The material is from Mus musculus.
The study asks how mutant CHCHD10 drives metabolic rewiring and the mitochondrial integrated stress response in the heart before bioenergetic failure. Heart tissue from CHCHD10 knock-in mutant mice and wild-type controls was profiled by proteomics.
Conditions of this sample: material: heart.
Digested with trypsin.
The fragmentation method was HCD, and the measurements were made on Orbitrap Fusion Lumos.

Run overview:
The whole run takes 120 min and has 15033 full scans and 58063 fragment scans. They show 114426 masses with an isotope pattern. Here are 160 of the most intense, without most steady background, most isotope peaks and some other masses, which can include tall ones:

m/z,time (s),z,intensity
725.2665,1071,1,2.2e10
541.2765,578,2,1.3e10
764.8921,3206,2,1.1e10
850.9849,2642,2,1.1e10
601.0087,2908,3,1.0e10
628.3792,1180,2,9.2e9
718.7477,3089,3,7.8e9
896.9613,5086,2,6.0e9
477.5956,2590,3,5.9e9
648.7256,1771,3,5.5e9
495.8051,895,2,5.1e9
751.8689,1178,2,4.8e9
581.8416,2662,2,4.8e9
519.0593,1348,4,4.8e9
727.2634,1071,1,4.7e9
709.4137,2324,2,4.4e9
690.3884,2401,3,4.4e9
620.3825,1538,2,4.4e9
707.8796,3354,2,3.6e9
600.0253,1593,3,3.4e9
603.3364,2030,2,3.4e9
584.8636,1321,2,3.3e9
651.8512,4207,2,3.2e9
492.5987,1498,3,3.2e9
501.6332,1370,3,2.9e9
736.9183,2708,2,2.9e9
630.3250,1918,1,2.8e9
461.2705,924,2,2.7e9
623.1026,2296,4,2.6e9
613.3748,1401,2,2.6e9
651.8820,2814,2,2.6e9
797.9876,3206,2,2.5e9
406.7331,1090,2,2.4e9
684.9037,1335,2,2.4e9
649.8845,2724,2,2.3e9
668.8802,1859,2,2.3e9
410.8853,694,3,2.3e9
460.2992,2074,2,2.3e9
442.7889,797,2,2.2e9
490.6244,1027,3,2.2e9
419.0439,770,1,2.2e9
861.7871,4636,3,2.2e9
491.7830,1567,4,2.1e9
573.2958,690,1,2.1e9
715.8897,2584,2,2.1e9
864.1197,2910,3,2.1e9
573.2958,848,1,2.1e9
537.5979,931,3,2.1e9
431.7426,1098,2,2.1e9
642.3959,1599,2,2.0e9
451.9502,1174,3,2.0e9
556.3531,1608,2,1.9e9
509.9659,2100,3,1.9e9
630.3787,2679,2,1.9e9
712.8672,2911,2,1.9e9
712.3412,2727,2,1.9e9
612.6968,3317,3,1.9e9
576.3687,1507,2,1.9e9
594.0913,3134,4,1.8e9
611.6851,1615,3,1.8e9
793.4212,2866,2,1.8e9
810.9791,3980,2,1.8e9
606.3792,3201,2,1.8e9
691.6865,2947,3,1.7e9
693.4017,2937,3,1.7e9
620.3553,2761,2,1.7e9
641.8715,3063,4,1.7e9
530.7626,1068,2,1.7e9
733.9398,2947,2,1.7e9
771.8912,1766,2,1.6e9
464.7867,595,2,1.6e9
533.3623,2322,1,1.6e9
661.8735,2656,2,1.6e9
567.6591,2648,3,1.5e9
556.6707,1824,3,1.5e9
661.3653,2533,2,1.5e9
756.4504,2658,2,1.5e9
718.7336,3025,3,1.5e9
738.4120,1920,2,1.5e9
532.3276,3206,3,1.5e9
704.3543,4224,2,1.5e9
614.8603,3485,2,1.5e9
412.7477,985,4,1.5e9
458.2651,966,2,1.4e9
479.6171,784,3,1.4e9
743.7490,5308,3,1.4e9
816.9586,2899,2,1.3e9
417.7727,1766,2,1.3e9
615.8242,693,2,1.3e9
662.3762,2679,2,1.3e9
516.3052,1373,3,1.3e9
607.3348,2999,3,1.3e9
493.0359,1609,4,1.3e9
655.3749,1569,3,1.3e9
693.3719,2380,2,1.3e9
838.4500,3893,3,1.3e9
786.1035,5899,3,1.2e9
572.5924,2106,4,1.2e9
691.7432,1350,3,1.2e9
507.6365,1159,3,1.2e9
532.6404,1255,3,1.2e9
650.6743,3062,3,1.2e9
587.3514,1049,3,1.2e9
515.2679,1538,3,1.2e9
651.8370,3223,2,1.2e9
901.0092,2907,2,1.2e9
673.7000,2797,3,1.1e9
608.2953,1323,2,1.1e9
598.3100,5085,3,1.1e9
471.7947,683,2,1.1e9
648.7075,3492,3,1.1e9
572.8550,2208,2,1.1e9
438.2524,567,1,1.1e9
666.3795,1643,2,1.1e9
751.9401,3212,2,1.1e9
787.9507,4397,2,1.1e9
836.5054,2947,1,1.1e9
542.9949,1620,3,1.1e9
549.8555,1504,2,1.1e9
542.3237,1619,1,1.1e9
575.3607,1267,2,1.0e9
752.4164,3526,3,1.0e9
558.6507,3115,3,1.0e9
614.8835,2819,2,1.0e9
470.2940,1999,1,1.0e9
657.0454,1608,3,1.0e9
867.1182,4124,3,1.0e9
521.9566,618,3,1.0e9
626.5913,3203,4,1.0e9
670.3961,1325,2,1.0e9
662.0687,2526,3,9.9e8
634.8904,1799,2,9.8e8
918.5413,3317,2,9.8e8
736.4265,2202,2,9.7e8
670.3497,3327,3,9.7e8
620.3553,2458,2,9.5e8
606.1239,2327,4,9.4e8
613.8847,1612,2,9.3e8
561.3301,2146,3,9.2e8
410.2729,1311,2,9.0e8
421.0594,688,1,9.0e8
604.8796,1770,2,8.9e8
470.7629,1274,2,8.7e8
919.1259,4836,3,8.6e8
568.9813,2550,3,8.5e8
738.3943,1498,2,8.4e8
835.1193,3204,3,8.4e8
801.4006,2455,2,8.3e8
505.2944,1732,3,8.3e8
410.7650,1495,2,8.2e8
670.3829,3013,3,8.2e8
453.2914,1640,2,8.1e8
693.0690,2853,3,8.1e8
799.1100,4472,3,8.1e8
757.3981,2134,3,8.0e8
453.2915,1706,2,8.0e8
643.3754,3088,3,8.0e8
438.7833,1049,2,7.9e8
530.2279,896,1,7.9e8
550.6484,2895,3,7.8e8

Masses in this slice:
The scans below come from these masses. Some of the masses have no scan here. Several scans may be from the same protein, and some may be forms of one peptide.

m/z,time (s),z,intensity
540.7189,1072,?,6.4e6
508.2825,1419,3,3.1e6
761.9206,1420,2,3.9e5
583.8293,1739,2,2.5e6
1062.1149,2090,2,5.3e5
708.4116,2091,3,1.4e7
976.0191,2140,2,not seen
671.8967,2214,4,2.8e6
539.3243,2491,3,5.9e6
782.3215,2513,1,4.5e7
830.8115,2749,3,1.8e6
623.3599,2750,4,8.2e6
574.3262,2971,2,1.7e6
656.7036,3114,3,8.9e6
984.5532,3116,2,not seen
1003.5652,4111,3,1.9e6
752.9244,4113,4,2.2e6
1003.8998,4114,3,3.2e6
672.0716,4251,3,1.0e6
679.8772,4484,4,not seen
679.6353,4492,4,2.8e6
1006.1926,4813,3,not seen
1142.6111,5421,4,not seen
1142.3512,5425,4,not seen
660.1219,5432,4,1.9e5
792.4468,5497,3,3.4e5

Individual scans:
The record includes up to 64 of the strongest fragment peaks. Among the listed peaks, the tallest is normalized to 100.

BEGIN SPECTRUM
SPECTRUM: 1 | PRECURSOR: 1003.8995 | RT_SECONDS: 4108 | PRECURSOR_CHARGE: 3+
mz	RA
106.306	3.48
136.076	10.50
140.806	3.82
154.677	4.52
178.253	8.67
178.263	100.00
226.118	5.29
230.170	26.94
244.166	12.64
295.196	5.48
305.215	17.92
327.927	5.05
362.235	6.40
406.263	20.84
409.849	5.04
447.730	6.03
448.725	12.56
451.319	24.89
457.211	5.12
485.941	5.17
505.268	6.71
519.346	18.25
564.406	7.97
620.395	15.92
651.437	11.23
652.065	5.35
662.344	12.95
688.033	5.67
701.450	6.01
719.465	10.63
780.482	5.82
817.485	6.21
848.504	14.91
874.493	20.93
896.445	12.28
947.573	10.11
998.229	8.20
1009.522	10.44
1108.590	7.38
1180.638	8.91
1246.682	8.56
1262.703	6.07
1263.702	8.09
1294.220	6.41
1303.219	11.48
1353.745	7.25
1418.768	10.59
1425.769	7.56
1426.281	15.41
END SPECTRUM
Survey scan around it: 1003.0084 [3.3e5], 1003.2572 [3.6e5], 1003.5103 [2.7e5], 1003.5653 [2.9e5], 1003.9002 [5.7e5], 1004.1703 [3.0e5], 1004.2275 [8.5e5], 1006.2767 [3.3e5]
Assignments:
m/z 305.215: cleaved tag
m/z 406.263: b1+
m/z 451.319: y1+
m/z 519.346: b2+
m/z 564.406: y2+
m/z 620.395: b3+
m/z 651.437: y3+
m/z 701.450: b4-H2O+
m/z 719.465: b4+
m/z 780.482: y4+
m/z 848.504: b5+
m/z 947.573: b6+
Assignment: (tmtpro)-TLTVEVSVETIRNPQQEESLK(tmtpro) at M+1
Match probability: 0.95
From: BAG family molecular chaperone regulator 2 (Bag2, Q91YN9)

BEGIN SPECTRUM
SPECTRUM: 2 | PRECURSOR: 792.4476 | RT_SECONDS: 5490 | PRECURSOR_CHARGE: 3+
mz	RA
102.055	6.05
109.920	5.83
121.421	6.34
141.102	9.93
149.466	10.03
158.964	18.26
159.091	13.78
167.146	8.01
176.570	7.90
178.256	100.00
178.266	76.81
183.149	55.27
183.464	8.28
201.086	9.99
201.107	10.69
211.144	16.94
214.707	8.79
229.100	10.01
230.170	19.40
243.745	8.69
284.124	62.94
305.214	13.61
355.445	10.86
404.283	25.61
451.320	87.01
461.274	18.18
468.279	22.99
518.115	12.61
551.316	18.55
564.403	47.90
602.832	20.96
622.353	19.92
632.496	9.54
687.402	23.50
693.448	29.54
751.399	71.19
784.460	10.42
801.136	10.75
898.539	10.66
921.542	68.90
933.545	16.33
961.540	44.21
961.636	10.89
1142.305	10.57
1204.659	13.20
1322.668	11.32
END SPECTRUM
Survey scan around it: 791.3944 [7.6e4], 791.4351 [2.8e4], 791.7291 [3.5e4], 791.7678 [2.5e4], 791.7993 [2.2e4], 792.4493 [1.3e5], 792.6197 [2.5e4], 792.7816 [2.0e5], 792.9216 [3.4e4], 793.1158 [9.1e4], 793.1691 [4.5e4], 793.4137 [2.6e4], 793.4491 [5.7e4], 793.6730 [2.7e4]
Assignments:
m/z 102.055: immonium E
m/z 183.149: PI-CO internal
m/z 201.086: AE internal
m/z 201.107: PM-CO internal
m/z 211.144: PI internal
m/z 229.100: PM internal
m/z 284.124: PAD internal
m/z 305.214: cleaved tag
m/z 404.283: b1+
m/z 451.320: y1+
m/z 461.274: y5++
m/z 551.316: b2+
m/z 564.403: y2+
m/z 602.832: y8++
m/z 622.353: b3+
m/z 687.402: b4-CH4SO+
m/z 693.448: y3+
m/z 751.399: b4+
m/z 921.542: y5+
m/z 933.545: a6+
m/z 961.540: b6+
m/z 1204.659: y8+
Assignment: (tmtpro)-VM(ox)AEPIPLPADPMELK(tmtpro)
Match probability: 0.99
From: Surfeit locus protein 1 (Surf1, P09925)

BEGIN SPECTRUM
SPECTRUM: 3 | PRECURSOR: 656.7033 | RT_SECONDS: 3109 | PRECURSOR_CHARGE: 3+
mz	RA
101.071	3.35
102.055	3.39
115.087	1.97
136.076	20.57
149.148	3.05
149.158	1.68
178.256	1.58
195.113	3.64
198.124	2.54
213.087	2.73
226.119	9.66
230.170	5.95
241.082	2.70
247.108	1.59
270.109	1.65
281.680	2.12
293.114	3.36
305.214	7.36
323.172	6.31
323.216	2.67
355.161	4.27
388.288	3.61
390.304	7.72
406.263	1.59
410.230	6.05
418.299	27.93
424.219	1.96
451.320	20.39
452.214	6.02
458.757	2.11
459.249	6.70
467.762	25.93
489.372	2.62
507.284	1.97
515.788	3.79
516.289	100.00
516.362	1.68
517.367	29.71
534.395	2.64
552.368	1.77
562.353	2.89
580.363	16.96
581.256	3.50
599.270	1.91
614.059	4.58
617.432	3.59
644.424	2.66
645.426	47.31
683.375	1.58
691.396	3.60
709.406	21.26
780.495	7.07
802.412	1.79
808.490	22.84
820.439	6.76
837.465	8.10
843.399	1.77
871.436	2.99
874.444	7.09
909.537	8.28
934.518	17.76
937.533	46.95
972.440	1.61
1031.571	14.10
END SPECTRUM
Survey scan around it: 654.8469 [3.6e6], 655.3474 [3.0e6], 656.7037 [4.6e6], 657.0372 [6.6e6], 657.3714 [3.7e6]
Assignments:
m/z 101.071: immonium Q
m/z 102.055: immonium E
m/z 136.076: immonium Y
m/z 195.113: PP internal
m/z 198.124: PQ-CO internal
m/z 226.119: PQ internal
m/z 281.680: y2-H2O++
m/z 293.114: YE internal
m/z 305.214: cleaved tag
m/z 323.172: PPQ internal
m/z 355.161: PQE internal
m/z 390.304: a1+
m/z 410.230: y4-H2O++
m/z 418.299: b1+
m/z 451.320: y1+
m/z 452.214: EPPQ internal
m/z 458.757: y5-H2O++
m/z 459.249: y5-NH3++
m/z 467.762: y5++
m/z 489.372: a2+
m/z 507.284: y6-H2O++
m/z 516.289: y6++
m/z 517.367: b2+
m/z 562.353: y2-H2O+
m/z 580.363: y2+
m/z 581.256: PPQEE internal
m/z 617.432: a3+
m/z 645.426: b3+
m/z 691.396: y3-H2O+
m/z 709.406: y3+
m/z 780.495: a4+
m/z 808.490: b4+
m/z 820.439: y4-NH3+
m/z 837.465: y4+
m/z 909.537: a5+
m/z 934.518: y5+
m/z 937.533: b5+
m/z 1031.571: y6+
Assignment: (tmtpro)-LVQYEPPQEEK(tmtpro)
Match probability: 0.99
From: c-Myc-binding protein (Mycbp, Q9EQS3)

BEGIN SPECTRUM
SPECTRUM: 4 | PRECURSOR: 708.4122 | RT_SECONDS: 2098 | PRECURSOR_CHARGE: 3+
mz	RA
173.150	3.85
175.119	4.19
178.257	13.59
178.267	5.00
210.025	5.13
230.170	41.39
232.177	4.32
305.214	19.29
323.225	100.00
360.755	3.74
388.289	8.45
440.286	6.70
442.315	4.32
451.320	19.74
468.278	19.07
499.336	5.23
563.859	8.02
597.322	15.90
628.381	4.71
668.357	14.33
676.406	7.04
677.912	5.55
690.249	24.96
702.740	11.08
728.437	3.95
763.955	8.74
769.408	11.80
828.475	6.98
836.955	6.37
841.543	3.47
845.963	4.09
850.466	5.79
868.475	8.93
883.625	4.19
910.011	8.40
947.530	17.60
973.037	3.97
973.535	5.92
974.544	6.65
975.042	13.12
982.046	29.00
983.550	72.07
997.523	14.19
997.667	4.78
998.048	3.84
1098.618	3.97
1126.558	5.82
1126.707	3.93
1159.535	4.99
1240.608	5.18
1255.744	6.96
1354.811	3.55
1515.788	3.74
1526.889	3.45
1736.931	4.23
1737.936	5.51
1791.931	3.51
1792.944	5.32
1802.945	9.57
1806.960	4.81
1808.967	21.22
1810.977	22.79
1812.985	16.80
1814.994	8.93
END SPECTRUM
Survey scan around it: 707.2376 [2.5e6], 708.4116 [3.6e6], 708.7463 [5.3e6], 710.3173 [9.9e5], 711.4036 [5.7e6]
Assignments:
m/z 305.214: cleaved tag
m/z 440.286: a1+
m/z 442.315: y2++
m/z 451.320: y1+
m/z 468.278: b1+
m/z 499.336: y3++
m/z 563.859: y4++
m/z 597.322: b2+
m/z 628.381: y5++
m/z 668.357: b3+
m/z 677.912: y6++
m/z 702.740: parent-NH3+++
m/z 728.437: y7++
m/z 763.955: y8++
m/z 769.408: b4+
m/z 828.475: y9++
m/z 836.955: b9++
m/z 850.466: b5-H2O+
m/z 868.475: b5+
m/z 883.625: y2+
m/z 997.523: b6+
m/z 997.667: y3+
m/z 1126.558: b7+
m/z 1126.707: y4+
m/z 1240.608: b8+
m/z 1255.744: y5+
m/z 1354.811: y6+
m/z 1526.889: y8+
Assignment: (tmtpro)-YEATVEENK(tmtpro)K(tmtpro)
Match probability: 0.99
From: c-Myc-binding protein (Mycbp, Q9EQS3)

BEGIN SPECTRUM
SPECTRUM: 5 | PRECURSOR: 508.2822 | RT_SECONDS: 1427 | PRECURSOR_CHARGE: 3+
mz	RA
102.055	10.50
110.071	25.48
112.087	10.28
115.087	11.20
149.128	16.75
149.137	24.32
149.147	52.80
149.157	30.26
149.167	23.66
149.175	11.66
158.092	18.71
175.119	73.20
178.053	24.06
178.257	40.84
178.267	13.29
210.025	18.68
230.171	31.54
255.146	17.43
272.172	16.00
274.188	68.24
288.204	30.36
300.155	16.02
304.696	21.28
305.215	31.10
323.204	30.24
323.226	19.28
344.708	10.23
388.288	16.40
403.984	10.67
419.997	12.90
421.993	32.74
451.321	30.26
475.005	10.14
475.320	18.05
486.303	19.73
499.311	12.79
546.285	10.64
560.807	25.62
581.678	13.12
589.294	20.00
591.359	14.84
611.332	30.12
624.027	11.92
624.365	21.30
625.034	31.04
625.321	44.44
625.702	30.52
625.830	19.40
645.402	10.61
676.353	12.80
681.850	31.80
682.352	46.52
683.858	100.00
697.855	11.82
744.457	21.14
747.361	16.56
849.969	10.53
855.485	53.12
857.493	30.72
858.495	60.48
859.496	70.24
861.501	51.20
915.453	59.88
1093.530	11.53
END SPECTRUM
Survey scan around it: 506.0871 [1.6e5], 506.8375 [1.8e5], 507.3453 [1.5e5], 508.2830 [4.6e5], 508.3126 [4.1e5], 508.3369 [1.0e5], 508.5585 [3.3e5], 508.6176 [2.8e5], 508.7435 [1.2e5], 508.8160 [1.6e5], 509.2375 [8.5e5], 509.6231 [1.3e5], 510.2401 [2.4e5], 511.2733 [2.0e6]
Assignments:
m/z 102.055: immonium E
m/z 112.087: immonium R-NH3
m/z 158.092: y1-NH3+
m/z 175.119: y1+
m/z 274.188: y2+
m/z 304.696: b2++
m/z 305.215: cleaved tag
m/z 344.708: b3-NH3++
m/z 560.807: b8++
m/z 589.294: y5+
m/z 591.359: b2-NH3+
m/z 747.361: y7+
m/z 915.453: y9+
Assignment: (tmtpro)-FRPASAGEEVR
Match probability: 0.99
From: Torsin-1A-interacting protein 1 (Tor1aip1, Q921T2)

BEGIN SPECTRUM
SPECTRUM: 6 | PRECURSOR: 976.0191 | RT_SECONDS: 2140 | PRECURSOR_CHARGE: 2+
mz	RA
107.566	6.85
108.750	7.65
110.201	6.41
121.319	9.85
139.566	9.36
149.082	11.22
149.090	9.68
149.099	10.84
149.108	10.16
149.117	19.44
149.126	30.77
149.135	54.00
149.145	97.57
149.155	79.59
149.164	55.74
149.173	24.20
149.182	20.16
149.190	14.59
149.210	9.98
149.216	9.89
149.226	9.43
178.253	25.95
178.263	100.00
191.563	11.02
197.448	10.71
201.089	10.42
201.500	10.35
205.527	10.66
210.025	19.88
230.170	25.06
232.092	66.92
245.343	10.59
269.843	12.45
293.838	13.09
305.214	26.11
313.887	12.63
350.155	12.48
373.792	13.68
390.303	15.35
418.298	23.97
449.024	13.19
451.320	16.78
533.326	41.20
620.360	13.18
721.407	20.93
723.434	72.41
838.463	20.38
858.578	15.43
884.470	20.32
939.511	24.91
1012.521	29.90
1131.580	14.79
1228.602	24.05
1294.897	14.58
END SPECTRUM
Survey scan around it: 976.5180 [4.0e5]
Assignments:
m/z 305.214: cleaved tag
m/z 390.303: a1+
m/z 418.298: b1+
m/z 451.320: y1+
m/z 533.326: b2+
m/z 620.360: b3+
m/z 721.407: b4+
m/z 723.434: y4+
m/z 838.463: y5+
m/z 884.470: b5+
m/z 939.511: y6+
m/z 1012.521: b6+
m/z 1228.602: b8+
Assignment: (tmtpro)-LDSTYQTN(deam)GNTK(tmtpro)
Match probability: 0.99
From: Torsin-1A-interacting protein 1 (Tor1aip1, Q921T2)

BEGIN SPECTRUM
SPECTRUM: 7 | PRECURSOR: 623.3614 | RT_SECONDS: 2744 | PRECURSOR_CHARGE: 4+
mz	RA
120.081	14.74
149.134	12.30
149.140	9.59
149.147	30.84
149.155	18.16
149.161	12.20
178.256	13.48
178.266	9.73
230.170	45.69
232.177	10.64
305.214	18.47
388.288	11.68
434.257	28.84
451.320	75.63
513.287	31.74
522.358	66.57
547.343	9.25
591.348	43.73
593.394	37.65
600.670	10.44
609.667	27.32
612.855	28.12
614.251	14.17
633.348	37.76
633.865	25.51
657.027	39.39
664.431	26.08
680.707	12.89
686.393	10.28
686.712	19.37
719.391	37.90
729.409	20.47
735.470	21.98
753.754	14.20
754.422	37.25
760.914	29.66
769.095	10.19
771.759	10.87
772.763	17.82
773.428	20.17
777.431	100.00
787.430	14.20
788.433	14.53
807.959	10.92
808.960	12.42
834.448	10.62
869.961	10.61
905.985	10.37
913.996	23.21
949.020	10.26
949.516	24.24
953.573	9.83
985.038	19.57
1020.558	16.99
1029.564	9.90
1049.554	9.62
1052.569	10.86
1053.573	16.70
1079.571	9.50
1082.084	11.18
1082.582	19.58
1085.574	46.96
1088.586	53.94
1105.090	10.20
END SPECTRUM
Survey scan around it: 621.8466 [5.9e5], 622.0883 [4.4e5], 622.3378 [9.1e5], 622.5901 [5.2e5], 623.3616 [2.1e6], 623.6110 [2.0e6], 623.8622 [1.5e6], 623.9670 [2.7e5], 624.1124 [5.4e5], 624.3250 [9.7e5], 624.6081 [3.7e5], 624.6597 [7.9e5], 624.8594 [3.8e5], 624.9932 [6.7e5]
Assignments:
m/z 120.081: immonium F
m/z 305.214: cleaved tag
m/z 434.257: b1+
m/z 451.320: y1+
m/z 513.287: b8+++
m/z 522.358: y2+
m/z 547.343: b2+
m/z 591.348: y11+++
m/z 593.394: y3+
m/z 609.667: b11+++
m/z 612.855: y9++
m/z 633.348: b12+++
m/z 633.865: b6++
m/z 657.027: b13+++
m/z 664.431: y4+
m/z 680.707: b14+++
m/z 686.393: y14+++
m/z 719.391: b4+
m/z 735.470: y5+
m/z 760.914: b8-NH3++
m/z 834.448: b9-NH3++
m/z 869.961: b10-NH3++
m/z 913.996: b11++
m/z 949.516: b12++
m/z 953.573: y7+
m/z 985.038: b13++
m/z 1020.558: b14++
Assignment: (tmtpro)-EIGDK(tmtpro)DRDFAAAAAK(tmtpro)
Match probability: 0.99
From: Band 4.1-like protein 3 (Epb41l3, Q9WV92)

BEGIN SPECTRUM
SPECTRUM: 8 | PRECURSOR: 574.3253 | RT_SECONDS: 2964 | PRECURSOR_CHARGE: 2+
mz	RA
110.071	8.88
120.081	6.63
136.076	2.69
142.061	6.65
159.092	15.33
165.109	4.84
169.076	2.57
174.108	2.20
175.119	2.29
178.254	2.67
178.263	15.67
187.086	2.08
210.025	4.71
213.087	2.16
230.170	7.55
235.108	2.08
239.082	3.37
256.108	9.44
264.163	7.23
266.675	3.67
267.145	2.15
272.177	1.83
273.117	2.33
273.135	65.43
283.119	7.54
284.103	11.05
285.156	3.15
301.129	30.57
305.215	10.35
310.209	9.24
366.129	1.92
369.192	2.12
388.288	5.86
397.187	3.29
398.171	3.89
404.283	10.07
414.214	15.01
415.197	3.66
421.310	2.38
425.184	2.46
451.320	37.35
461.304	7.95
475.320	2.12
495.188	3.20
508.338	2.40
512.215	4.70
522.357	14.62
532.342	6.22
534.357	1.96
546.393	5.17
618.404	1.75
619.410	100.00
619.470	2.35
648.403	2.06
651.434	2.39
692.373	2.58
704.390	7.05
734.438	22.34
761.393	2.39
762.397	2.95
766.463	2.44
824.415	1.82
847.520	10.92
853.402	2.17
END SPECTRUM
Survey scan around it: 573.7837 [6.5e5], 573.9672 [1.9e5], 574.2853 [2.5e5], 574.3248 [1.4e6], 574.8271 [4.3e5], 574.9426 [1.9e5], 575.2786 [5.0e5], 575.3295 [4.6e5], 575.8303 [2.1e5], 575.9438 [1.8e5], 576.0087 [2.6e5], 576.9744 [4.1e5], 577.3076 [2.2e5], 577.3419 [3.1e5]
Assignments:
m/z 159.092: immonium W
m/z 213.087: DP internal
m/z 273.135: a2+
m/z 283.119: b2-H2O+
m/z 284.103: b2-NH3+
m/z 301.129: b2+
m/z 305.215: cleaved tag
m/z 397.187: b3-NH3+
m/z 414.214: b3+
m/z 415.197: WLD internal
m/z 451.320: y1+
m/z 512.215: b4-NH3+
m/z 522.357: y2+
m/z 619.410: y3+
m/z 734.438: y4+
m/z 847.520: y5+
Assignment: NWLDPAK(tmtpro)
Match probability: 0.98
From: Band 4.1-like protein 3 (Epb41l3, Q9WV92) (or a close relative)

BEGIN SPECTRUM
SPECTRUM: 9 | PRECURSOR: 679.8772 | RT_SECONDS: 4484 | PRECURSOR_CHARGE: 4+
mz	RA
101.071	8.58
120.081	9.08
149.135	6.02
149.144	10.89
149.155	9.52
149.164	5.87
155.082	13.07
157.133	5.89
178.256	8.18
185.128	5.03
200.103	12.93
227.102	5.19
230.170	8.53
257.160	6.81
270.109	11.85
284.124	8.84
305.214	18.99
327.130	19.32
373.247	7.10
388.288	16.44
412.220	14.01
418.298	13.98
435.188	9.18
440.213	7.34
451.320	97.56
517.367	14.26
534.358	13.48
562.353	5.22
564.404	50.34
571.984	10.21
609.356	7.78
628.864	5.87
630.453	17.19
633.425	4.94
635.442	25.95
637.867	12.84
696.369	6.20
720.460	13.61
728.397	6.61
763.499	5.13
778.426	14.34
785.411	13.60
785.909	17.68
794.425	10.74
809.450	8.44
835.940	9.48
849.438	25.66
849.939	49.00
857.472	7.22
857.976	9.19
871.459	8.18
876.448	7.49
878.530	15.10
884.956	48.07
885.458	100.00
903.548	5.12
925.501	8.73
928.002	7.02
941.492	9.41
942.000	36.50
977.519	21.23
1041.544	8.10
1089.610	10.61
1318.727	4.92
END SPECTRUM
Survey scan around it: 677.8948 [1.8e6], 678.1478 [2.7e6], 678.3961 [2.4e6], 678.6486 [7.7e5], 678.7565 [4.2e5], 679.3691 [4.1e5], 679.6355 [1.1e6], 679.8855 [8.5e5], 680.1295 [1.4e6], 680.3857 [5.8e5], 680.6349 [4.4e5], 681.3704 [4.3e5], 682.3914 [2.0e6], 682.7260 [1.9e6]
Assignments:
m/z 101.071: immonium Q
m/z 157.133: AL-CO internal
m/z 185.128: AL internal
m/z 200.103: AQ internal
m/z 305.214: cleaved tag
m/z 418.298: b1+
m/z 451.320: y1+
m/z 517.367: b2+
m/z 564.404: y2+
m/z 630.453: b3+
m/z 635.442: y3+
m/z 696.369: y17+++
m/z 763.499: y4+
m/z 785.411: b12++
m/z 785.909: b12++ M+1
m/z 849.939: b13++
m/z 876.448: b14-H2O++
m/z 885.458: b14++
m/z 903.548: b6+
m/z 942.000: b15++
m/z 977.519: b16++
m/z 1041.544: b17++
m/z 1089.610: b8+
Assignment: (tmtpro)-IVITGDADIDHDQ(deam)ALAQAIK(tmtpro)
Match probability: 0.40
Other candidates: (tmtpro)-IVITGDADIDHDQALAQAIK(tmtpro) at M+1 - 0.25; (tmtpro)-IVITGDADIDHDQALAQ(deam)AIK(tmtpro) - 0.05; other - 0.30
From: Band 4.1-like protein 3 (Epb41l3, Q9WV92), if the peptide is right

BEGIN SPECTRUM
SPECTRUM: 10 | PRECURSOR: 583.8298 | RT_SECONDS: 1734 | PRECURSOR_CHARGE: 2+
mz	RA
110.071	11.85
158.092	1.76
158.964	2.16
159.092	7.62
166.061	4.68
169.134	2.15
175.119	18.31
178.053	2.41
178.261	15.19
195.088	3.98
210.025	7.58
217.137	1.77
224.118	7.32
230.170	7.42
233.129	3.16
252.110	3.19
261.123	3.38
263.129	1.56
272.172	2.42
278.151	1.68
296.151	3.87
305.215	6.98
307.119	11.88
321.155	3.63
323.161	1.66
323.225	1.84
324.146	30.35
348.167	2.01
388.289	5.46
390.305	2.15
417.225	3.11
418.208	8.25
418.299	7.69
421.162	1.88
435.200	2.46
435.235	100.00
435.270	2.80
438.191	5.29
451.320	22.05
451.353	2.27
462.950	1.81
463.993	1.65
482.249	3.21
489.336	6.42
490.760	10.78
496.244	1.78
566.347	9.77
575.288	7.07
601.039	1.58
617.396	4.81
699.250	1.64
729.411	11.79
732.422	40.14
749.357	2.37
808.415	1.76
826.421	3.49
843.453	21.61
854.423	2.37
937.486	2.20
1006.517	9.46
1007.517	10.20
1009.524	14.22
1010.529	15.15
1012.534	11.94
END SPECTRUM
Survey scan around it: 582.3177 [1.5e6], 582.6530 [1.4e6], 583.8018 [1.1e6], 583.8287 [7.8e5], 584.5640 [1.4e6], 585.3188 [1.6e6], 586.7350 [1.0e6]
Assignments:
m/z 158.092: y1-NH3+
m/z 175.119: y1+
m/z 305.215: cleaved tag
m/z 321.155: y2-NH3+
m/z 390.305: a1+
m/z 417.225: y3-H2O+
m/z 418.208: y3-NH3+
m/z 418.299: b1+
m/z 435.235: y3+
m/z 489.336: b2+
m/z 617.396: b3+
m/z 732.422: b4+
m/z 749.357: y6+
Assignment: (tmtpro)-LAQDPYR
Match probability: 0.85
Other candidates: other - 0.15
From: Protein SON (Son, Q9QX47)

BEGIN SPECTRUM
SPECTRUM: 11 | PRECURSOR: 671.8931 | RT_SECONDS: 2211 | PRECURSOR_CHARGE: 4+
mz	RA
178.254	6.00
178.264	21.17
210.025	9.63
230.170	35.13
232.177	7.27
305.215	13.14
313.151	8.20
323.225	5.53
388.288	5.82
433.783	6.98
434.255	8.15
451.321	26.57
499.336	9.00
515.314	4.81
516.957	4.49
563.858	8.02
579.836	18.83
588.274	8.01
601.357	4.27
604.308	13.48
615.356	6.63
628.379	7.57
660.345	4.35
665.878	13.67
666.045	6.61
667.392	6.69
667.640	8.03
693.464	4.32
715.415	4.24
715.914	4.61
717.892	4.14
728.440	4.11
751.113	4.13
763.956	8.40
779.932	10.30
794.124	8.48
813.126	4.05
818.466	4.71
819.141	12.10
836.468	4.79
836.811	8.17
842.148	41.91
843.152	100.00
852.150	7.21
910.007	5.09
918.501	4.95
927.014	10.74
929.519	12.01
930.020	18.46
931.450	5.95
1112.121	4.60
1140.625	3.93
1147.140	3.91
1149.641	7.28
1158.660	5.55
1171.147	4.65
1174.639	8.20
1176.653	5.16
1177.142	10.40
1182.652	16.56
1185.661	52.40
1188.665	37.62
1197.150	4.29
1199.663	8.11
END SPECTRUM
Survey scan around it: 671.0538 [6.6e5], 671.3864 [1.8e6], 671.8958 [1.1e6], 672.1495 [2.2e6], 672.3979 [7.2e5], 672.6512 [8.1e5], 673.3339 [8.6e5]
Compared with scan 4, the neutral mass is about 561.33 Da heavier. Shared peaks include scan 4's y1+, y3++, y4++, y5++, y7++ and y8++. Moved by the same mass: scan 4's b2+ to 1158.660 (b4+ here).
Assignments:
m/z 305.215: cleaved tag
m/z 433.783: b2++
m/z 434.255: b1+
m/z 451.321: y1+
m/z 499.336: y3++
m/z 515.314: b3++
m/z 563.858: y4++
m/z 579.836: b4++
m/z 615.356: b5++
m/z 628.379: y5++
m/z 665.878: b6++
m/z 667.392: parent-H2O++++
m/z 667.640: parent-NH3++++
m/z 715.415: b7++
m/z 715.914: b7++ M+1
m/z 728.440: y7++
m/z 751.113: y11+++
m/z 763.956: y8++
m/z 779.932: b8++
m/z 910.007: y10++
m/z 1158.660: b4+
Assignment: (tmtpro)-EK(tmtpro)YEATVEENK(tmtpro)K(tmtpro)
Match probability: 0.90
From: c-Myc-binding protein (Mycbp, Q9EQS3)

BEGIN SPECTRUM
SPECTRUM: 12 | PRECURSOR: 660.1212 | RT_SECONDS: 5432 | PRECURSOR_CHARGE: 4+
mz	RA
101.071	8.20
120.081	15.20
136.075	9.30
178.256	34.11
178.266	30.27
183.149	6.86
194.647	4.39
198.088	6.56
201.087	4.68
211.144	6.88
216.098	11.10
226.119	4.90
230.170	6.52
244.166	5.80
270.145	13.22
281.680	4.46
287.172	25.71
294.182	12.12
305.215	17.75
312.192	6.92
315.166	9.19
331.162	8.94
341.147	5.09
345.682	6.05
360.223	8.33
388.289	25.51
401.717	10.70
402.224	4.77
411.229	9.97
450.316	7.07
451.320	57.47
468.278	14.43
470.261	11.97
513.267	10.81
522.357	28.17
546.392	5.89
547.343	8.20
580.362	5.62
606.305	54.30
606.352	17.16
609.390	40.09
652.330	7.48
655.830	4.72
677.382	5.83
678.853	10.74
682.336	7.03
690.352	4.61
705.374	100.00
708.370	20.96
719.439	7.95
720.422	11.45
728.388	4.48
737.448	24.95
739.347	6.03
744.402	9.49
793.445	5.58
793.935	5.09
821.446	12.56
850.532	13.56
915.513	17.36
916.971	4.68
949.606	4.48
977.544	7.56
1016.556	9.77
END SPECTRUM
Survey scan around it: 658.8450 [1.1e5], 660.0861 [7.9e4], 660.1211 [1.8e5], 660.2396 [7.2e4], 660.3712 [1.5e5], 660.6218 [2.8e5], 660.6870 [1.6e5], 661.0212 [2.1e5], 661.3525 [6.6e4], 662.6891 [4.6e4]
Assignments:
m/z 101.071: immonium Q
m/z 183.149: PL-CO internal
m/z 198.088: SQ-H2O internal
m/z 211.144: PL internal
m/z 216.098: SQ internal
m/z 294.182: PLT-H2O internal
m/z 305.215: cleaved tag
m/z 312.192: PLT internal
m/z 315.166: VSQ internal
m/z 360.223: y4-H2O++
m/z 451.320: y1+
m/z 522.357: y2+
m/z 606.305: b3+
m/z 609.390: y3+
m/z 677.382: a4+
m/z 705.374: b4+
m/z 719.439: y4-H2O+
m/z 720.422: y4-NH3+
m/z 737.448: y4+
m/z 850.532: y5+
m/z 915.513: b6+
m/z 949.606: y6+
m/z 1016.556: b7+
Assignment: (tmtpro)-GEDVPLTEQTVSQVLQSAK(tmtpro)
Match probability: 0.99
From: Coatomer subunit zeta-1 (Copz1, P61924)

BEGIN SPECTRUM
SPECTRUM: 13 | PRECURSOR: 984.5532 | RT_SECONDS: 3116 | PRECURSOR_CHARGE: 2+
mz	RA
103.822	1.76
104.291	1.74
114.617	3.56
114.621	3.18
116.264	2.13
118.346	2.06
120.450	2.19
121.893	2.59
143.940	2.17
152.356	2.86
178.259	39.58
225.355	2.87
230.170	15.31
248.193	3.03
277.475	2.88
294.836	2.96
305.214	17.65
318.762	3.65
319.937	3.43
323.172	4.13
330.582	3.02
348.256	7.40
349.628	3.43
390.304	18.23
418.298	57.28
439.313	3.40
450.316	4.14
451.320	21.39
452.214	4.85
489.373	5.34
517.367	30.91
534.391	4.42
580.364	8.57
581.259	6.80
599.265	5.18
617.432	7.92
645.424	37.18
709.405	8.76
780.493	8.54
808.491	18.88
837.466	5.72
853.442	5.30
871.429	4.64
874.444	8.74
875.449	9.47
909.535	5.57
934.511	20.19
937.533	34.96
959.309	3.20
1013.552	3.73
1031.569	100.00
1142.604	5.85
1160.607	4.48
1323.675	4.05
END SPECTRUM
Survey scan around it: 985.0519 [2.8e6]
The same neutral mass as scan 3, in a different charge state and at about the same time. The peaks in common include scan 3's b4+, b5+, y1+, y2+, y3+, y4+, y5+ and y6+.
Assignments:
m/z 305.214: cleaved tag
m/z 323.172: PPQ internal
m/z 390.304: a1+
m/z 418.298: b1+
m/z 451.320: y1+
m/z 452.214: EPPQ internal
m/z 489.373: a2+
m/z 517.367: b2+
m/z 580.364: y2+
m/z 581.259: PPQEE internal
m/z 617.432: a3+
m/z 645.424: b3+
m/z 709.405: y3+
m/z 780.493: a4+
m/z 808.491: b4+
m/z 837.466: y4+
m/z 909.535: a5+
m/z 934.511: y5+
m/z 937.533: b5+
m/z 1013.552: y6-H2O+
m/z 1031.569: y6+
m/z 1142.604: y7-H2O+
m/z 1160.607: y7+
m/z 1323.675: y8+
Assignment: (tmtpro)-LVQYEPPQEEK(tmtpro)
Match probability: 0.99
From: c-Myc-binding protein (Mycbp, Q9EQS3)

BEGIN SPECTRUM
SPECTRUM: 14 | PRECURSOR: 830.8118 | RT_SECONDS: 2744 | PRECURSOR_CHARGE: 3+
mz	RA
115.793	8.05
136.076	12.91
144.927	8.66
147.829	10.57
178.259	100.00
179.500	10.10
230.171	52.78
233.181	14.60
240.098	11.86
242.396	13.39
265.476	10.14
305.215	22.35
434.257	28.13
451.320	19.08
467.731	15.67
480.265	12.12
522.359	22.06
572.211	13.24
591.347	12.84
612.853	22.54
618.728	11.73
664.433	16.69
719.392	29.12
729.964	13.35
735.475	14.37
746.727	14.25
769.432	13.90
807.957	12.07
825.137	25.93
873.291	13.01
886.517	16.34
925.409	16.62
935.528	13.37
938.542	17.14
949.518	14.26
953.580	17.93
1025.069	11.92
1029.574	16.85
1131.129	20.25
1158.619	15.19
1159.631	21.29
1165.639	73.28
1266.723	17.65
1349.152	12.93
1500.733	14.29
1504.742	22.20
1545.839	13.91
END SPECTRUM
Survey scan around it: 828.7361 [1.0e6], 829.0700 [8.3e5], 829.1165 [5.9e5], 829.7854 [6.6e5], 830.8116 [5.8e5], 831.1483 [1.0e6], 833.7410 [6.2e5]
The same neutral mass as scan 7, in a different charge state and at about the same time. Shared peaks include that scan's b4+, b12++, y1+, y2+, y4+, y5+, y7+ and y9++.
Assignments:
m/z 305.215: cleaved tag
m/z 434.257: b1+
m/z 451.320: y1+
m/z 522.359: y2+
m/z 612.853: y9++
m/z 664.433: y4+
m/z 719.392: b4+
m/z 735.475: y5+
m/z 769.432: b8++
m/z 825.137: parent-NH3+++
m/z 886.517: y11++
m/z 935.528: y12-NH3++
m/z 949.518: b12++
m/z 953.580: y7+
m/z 1266.723: b6+
Assignment: (tmtpro)-EIGDK(tmtpro)DRDFAAAAAK(tmtpro)
Match probability: 0.99
From: Band 4.1-like protein 3 (Epb41l3, Q9WV92)

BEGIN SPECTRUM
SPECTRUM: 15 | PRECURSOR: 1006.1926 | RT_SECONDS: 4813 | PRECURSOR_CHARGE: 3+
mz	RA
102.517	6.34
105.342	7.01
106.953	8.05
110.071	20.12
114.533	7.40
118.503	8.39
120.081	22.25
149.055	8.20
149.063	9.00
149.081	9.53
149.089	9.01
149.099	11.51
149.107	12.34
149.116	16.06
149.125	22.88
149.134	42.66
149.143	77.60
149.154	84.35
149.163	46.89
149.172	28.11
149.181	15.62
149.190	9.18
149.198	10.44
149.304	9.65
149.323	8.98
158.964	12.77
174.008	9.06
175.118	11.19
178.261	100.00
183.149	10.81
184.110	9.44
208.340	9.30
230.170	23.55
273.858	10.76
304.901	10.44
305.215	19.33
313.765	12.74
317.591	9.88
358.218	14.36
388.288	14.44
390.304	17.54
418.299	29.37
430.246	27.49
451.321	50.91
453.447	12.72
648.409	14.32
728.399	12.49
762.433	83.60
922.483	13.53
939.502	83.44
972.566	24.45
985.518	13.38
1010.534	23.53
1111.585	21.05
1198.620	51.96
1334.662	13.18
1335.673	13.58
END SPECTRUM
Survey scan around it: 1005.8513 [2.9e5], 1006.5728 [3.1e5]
Assignments:
m/z 110.071: immonium H
m/z 120.081: immonium F
m/z 175.118: y1+
m/z 305.215: cleaved tag
m/z 390.304: a1+
m/z 418.299: b1+
m/z 728.399: y7+
m/z 762.433: b5+
m/z 922.483: y10-NH3+
m/z 939.502: y10+
m/z 972.566: b7+
m/z 1010.534: y11+
m/z 1111.585: y12+
m/z 1198.620: y13+
m/z 1335.673: y14+
Assignment: (tmtpro)-ITGADPIFIDADFHSTAPGGPIGGQTR at M+1
Match probability: 0.90
From: Surfeit locus protein 1 (Surf1, P09925)

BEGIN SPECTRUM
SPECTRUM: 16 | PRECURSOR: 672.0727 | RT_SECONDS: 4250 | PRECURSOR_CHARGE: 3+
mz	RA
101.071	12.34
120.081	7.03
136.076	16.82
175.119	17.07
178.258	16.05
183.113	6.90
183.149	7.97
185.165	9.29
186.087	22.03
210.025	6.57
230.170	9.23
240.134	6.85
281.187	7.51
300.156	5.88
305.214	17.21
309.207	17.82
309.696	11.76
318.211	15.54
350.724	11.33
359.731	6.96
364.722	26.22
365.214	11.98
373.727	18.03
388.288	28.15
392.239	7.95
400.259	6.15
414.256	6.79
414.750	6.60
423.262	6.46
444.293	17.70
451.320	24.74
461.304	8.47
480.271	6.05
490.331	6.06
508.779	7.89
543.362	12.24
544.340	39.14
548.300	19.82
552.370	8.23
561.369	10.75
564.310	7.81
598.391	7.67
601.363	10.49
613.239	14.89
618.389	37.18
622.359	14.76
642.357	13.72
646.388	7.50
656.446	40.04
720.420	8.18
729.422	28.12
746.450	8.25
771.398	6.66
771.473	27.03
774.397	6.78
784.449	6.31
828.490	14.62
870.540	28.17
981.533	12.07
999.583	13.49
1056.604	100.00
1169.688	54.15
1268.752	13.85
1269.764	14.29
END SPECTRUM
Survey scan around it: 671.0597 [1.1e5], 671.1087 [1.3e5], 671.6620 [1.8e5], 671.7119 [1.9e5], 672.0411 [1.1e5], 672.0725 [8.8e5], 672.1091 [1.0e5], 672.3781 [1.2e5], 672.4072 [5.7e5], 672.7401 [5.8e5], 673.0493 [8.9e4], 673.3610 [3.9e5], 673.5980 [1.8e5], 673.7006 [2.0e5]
Assignments:
m/z 101.071: a1+
m/z 175.119: y1+
m/z 186.087: GQ internal
m/z 281.187: b2++
m/z 300.156: LGE internal
m/z 305.214: cleaved tag
m/z 309.696: b3++
m/z 364.722: b4-H2O++
m/z 365.214: b4-NH3++
m/z 373.727: b4++
m/z 414.256: b5-H2O++
m/z 414.750: b5-NH3++
m/z 423.262: b5++
m/z 444.293: y4+
m/z 490.331: K(tmtpro)G internal
m/z 543.362: y5+
m/z 544.340: b2-NH3+
m/z 561.369: b2+
m/z 601.363: b3-NH3+
m/z 618.389: b3+
m/z 656.446: y6+
m/z 729.422: b4-NH3+
m/z 746.450: b4+
m/z 771.473: y7+
m/z 828.490: b5-NH3+
m/z 870.540: y8+
m/z 999.583: y9+
m/z 1056.604: y10+
m/z 1169.688: y11+
m/z 1268.752: y12+
m/z 1269.764: y12+ M+1
Assignment: QK(tmtpro)GQVLGEVDLVGIVR
Match probability: 0.99
From: Surfeit locus protein 1 (Surf1, P09925)

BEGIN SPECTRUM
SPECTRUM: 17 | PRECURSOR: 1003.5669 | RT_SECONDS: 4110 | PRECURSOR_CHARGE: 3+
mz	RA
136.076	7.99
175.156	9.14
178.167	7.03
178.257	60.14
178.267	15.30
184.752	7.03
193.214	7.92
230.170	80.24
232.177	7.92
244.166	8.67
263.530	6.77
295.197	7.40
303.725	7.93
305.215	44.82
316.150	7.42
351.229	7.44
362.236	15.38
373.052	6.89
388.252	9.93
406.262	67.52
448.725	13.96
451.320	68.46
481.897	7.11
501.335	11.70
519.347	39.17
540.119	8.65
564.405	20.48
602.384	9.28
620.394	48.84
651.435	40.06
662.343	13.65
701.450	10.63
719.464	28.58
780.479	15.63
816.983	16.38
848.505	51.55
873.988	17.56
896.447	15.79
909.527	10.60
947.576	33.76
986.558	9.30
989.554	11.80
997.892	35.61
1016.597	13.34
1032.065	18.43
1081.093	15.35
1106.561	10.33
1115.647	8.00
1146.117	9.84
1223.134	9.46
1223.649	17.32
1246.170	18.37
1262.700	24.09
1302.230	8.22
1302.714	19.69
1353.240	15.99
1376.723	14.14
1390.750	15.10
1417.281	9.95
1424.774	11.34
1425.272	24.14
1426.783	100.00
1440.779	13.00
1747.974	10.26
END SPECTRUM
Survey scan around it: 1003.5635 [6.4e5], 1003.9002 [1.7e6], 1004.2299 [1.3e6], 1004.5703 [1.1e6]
Assignments:
m/z 305.215: cleaved tag
m/z 316.150: EVS internal
m/z 406.262: b1+
m/z 451.320: y1+
m/z 501.335: b2-H2O+
m/z 519.347: b2+
m/z 564.405: y2+
m/z 602.384: b3-H2O+
m/z 620.394: b3+
m/z 651.435: y3+
m/z 701.450: b4-H2O+
m/z 719.464: b4+
m/z 780.479: y4+
m/z 816.983: b12++
m/z 848.505: b5+
m/z 909.527: y5+
m/z 947.576: b6+
m/z 986.558: b15++
m/z 997.892: parent-NH3+++
m/z 1016.597: b7-H2O+
m/z 1081.093: y16++
m/z 1223.134: b19++
m/z 1376.723: y9+
Assignment: (tmtpro)-TLTVEVSVETIRNPQQEESLK(tmtpro)
Match probability: 0.99
From: BAG family molecular chaperone regulator 2 (Bag2, Q91YN9)

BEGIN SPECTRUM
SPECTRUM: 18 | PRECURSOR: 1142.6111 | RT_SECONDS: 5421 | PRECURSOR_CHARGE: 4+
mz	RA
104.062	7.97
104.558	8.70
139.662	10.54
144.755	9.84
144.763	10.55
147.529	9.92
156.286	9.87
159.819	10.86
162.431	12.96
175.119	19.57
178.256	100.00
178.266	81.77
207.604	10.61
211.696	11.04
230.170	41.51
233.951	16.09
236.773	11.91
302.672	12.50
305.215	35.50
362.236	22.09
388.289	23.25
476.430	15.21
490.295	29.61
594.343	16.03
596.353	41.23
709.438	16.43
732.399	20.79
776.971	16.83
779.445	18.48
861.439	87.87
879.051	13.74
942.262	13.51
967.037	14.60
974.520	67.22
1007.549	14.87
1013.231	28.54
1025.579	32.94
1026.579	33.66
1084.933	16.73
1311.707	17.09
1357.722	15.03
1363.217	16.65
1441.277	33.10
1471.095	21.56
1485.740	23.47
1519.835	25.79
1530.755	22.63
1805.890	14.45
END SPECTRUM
Assignments:
m/z 175.119: y1+
m/z 305.215: cleaved tag
m/z 362.236: b1+
m/z 490.295: b2+
m/z 732.399: b4+
m/z 779.445: y7+
m/z 861.439: b5+
m/z 974.520: b6+
m/z 1025.579: y9+
m/z 1026.579: y9+ M+1
Assignment: (tmtpro)-GQNQELPEDVDPAK(tmtpro)K(tmtpro)ENYLSEQDFVSVFGITR at M+2
Match probability: 0.85
Other candidates: other - 0.15
From: Advillin (Avil, O88398)

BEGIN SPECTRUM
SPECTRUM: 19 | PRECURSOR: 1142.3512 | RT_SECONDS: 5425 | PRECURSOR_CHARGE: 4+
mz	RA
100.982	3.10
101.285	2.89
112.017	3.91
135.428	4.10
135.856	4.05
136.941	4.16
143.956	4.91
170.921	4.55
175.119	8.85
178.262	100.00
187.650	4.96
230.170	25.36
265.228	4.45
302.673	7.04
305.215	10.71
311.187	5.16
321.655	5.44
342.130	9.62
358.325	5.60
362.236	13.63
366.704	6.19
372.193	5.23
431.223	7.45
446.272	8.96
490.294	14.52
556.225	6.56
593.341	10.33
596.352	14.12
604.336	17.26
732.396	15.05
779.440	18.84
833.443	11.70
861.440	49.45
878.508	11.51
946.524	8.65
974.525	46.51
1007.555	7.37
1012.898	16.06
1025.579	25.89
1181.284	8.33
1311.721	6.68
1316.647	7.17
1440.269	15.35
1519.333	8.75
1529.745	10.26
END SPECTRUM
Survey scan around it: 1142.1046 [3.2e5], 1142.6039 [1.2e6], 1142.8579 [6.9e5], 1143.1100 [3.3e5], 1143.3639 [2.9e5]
Assignments:
m/z 175.119: y1+
m/z 305.215: cleaved tag
m/z 342.130: PED internal
m/z 362.236: b1+
m/z 446.272: y4+
m/z 490.294: b2+
m/z 556.225: PEDVD internal
m/z 593.341: y5+
m/z 604.336: b3+
m/z 732.396: b4+
m/z 779.440: y7+
m/z 833.443: a5+
m/z 861.440: b5+
m/z 878.508: y8+
m/z 946.524: a6+
m/z 974.525: b6+
m/z 1025.579: y9+
m/z 1181.284: b23+++
m/z 1519.333: y21++
m/z 1529.745: b11+
Assignment: (tmtpro)-GQNQELPEDVDPAK(tmtpro)K(tmtpro)EN(deam)YLSEQDFVSVFGITR
Match probability: 0.75
Other candidates: (tmtpro)-GQNQELPEDVDPAK(tmtpro)K(tmtpro)ENYLSEQ(deam)DFVSVFGITR - 0.15; other - 0.10
From: Advillin (Avil, O88398)

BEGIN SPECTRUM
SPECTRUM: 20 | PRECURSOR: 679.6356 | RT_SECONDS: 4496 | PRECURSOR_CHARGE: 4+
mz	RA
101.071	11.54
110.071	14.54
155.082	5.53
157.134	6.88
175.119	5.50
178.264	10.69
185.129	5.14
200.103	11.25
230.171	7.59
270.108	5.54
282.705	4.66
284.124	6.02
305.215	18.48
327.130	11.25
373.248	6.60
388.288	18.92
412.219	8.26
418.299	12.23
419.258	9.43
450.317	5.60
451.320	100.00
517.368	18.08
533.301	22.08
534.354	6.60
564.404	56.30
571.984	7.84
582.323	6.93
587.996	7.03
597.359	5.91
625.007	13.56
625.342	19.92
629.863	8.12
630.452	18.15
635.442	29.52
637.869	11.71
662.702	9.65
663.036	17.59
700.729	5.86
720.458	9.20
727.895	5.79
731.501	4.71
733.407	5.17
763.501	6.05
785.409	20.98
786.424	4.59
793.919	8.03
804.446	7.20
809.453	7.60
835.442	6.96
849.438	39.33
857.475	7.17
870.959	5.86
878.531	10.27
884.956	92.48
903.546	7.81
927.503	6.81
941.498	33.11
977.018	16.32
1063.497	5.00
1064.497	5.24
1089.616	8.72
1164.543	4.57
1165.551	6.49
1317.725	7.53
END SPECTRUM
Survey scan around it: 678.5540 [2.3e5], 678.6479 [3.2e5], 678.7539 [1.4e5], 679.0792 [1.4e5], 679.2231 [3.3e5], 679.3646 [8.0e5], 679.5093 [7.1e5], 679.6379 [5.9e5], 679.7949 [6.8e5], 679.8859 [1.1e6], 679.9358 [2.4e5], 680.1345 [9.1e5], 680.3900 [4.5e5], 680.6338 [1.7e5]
Assignments:
m/z 101.071: immonium Q
m/z 110.071: immonium H
m/z 157.134: AL-CO internal
m/z 185.129: AL internal
m/z 200.103: QA internal
m/z 282.705: y2++
m/z 305.215: cleaved tag
m/z 418.299: b1+
m/z 451.320: y1+
m/z 517.368: b2+
m/z 564.404: y2+
m/z 630.452: b3+
m/z 635.442: y3+
m/z 727.895: b11++
m/z 731.501: b4+
m/z 763.501: y4+
m/z 785.409: b12++
m/z 849.438: b13++
m/z 884.956: b14++
m/z 903.546: b6+
m/z 941.498: b15++
m/z 977.018: b16++
m/z 1089.616: b8+
m/z 1317.725: b10+
Assignment: (tmtpro)-IVITGDADIDHDQALAQAIK(tmtpro)
Match probability: 0.99
From: Band 4.1-like protein 3 (Epb41l3, Q9WV92)

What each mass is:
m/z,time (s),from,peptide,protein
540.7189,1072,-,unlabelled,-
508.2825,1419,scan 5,(tmtpro)-FRPASAGEEVR,Tor1aip1
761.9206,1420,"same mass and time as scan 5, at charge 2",(tmtpro)-FRPASAGEEVR,Tor1aip1
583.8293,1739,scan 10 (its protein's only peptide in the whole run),(tmtpro)-LAQDPYR,Son (rests on one peptide)
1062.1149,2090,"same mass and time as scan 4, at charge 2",(tmtpro)-YEATVEENK(tmtpro)K(tmtpro),Mycbp
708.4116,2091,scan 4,(tmtpro)-YEATVEENK(tmtpro)K(tmtpro),Mycbp
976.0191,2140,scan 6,(tmtpro)-LDSTYQTN(deam)GNTK(tmtpro),Tor1aip1
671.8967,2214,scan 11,(tmtpro)-EK(tmtpro)YEATVEENK(tmtpro)K(tmtpro),Mycbp
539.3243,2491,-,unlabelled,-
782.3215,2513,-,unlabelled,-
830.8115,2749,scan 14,(tmtpro)-EIGDK(tmtpro)DRDFAAAAAK(tmtpro),Epb41l3
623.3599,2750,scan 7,(tmtpro)-EIGDK(tmtpro)DRDFAAAAAK(tmtpro),Epb41l3
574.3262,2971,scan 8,NWLDPAK(tmtpro),Epb41l3 (or a close relative)
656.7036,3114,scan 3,(tmtpro)-LVQYEPPQEEK(tmtpro),Mycbp
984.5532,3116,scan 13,(tmtpro)-LVQYEPPQEEK(tmtpro),Mycbp
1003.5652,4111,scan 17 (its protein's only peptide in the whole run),(tmtpro)-TLTVEVSVETIRNPQQEESLK(tmtpro),Bag2 (rests on one peptide)
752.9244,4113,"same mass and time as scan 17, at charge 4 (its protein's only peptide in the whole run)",(tmtpro)-TLTVEVSVETIRNPQQEESLK(tmtpro),Bag2 (rests on one peptide)
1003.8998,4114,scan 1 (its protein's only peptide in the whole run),(tmtpro)-TLTVEVSVETIRNPQQEESLK(tmtpro) at M+1,Bag2 (rests on one peptide)
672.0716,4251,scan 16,QK(tmtpro)GQVLGEVDLVGIVR,Surf1
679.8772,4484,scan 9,(tmtpro)-IVITGDADIDHDQ(deam)ALAQAIK(tmtpro) (only a guess),"Epb41l3, if the peptide is right"
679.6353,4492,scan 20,(tmtpro)-IVITGDADIDHDQALAQAIK(tmtpro),Epb41l3
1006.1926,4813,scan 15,(tmtpro)-ITGADPIFIDADFHSTAPGGPIGGQTR at M+1,Surf1
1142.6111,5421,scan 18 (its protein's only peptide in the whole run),(tmtpro)-GQNQELPEDVDPAK(tmtpro)K(tmtpro)ENYLSEQDFVSVFGITR at M+2,Avil (rests on one peptide)
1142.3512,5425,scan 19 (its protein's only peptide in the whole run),(tmtpro)-GQNQELPEDVDPAK(tmtpro)K(tmtpro)EN(deam)YLSEQDFVSVFGITR (uncertain),Avil (rests on one peptide)
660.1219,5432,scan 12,(tmtpro)-GEDVPLTEQTVSQVLQSAK(tmtpro),Copz1
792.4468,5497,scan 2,(tmtpro)-VM(ox)AEPIPLPADPMELK(tmtpro),Surf1

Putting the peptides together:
- Scans 2, 15 and 16: 3 peptides of Surfeit locus protein 1 (Surf1, P09925). These scans cover residues 105-120, 199-214 and 244-270 of its 306 residues.
- Scans 3, 4, 11 and 13: 3 peptides of c-Myc-binding protein (Mycbp, Q9EQS3). These scans cover residues 74-85 and 90-100 of its 103 residues.
- Scans 5 and 6: 2 peptides of Torsin-1A-interacting protein 1 (Tor1aip1, Q921T2). These scans cover residues 90-100 and 204-215 of its 595 residues.
- Scans 7, 8, 14 and 20: 3 peptides of Band 4.1-like protein 3 (Epb41l3, Q9WV92). These scans cover residues 69-83, 171-177 and 881-900 of its 929 residues. 1 of the peptides could also come from a close relative. Scan 9 may belong here too.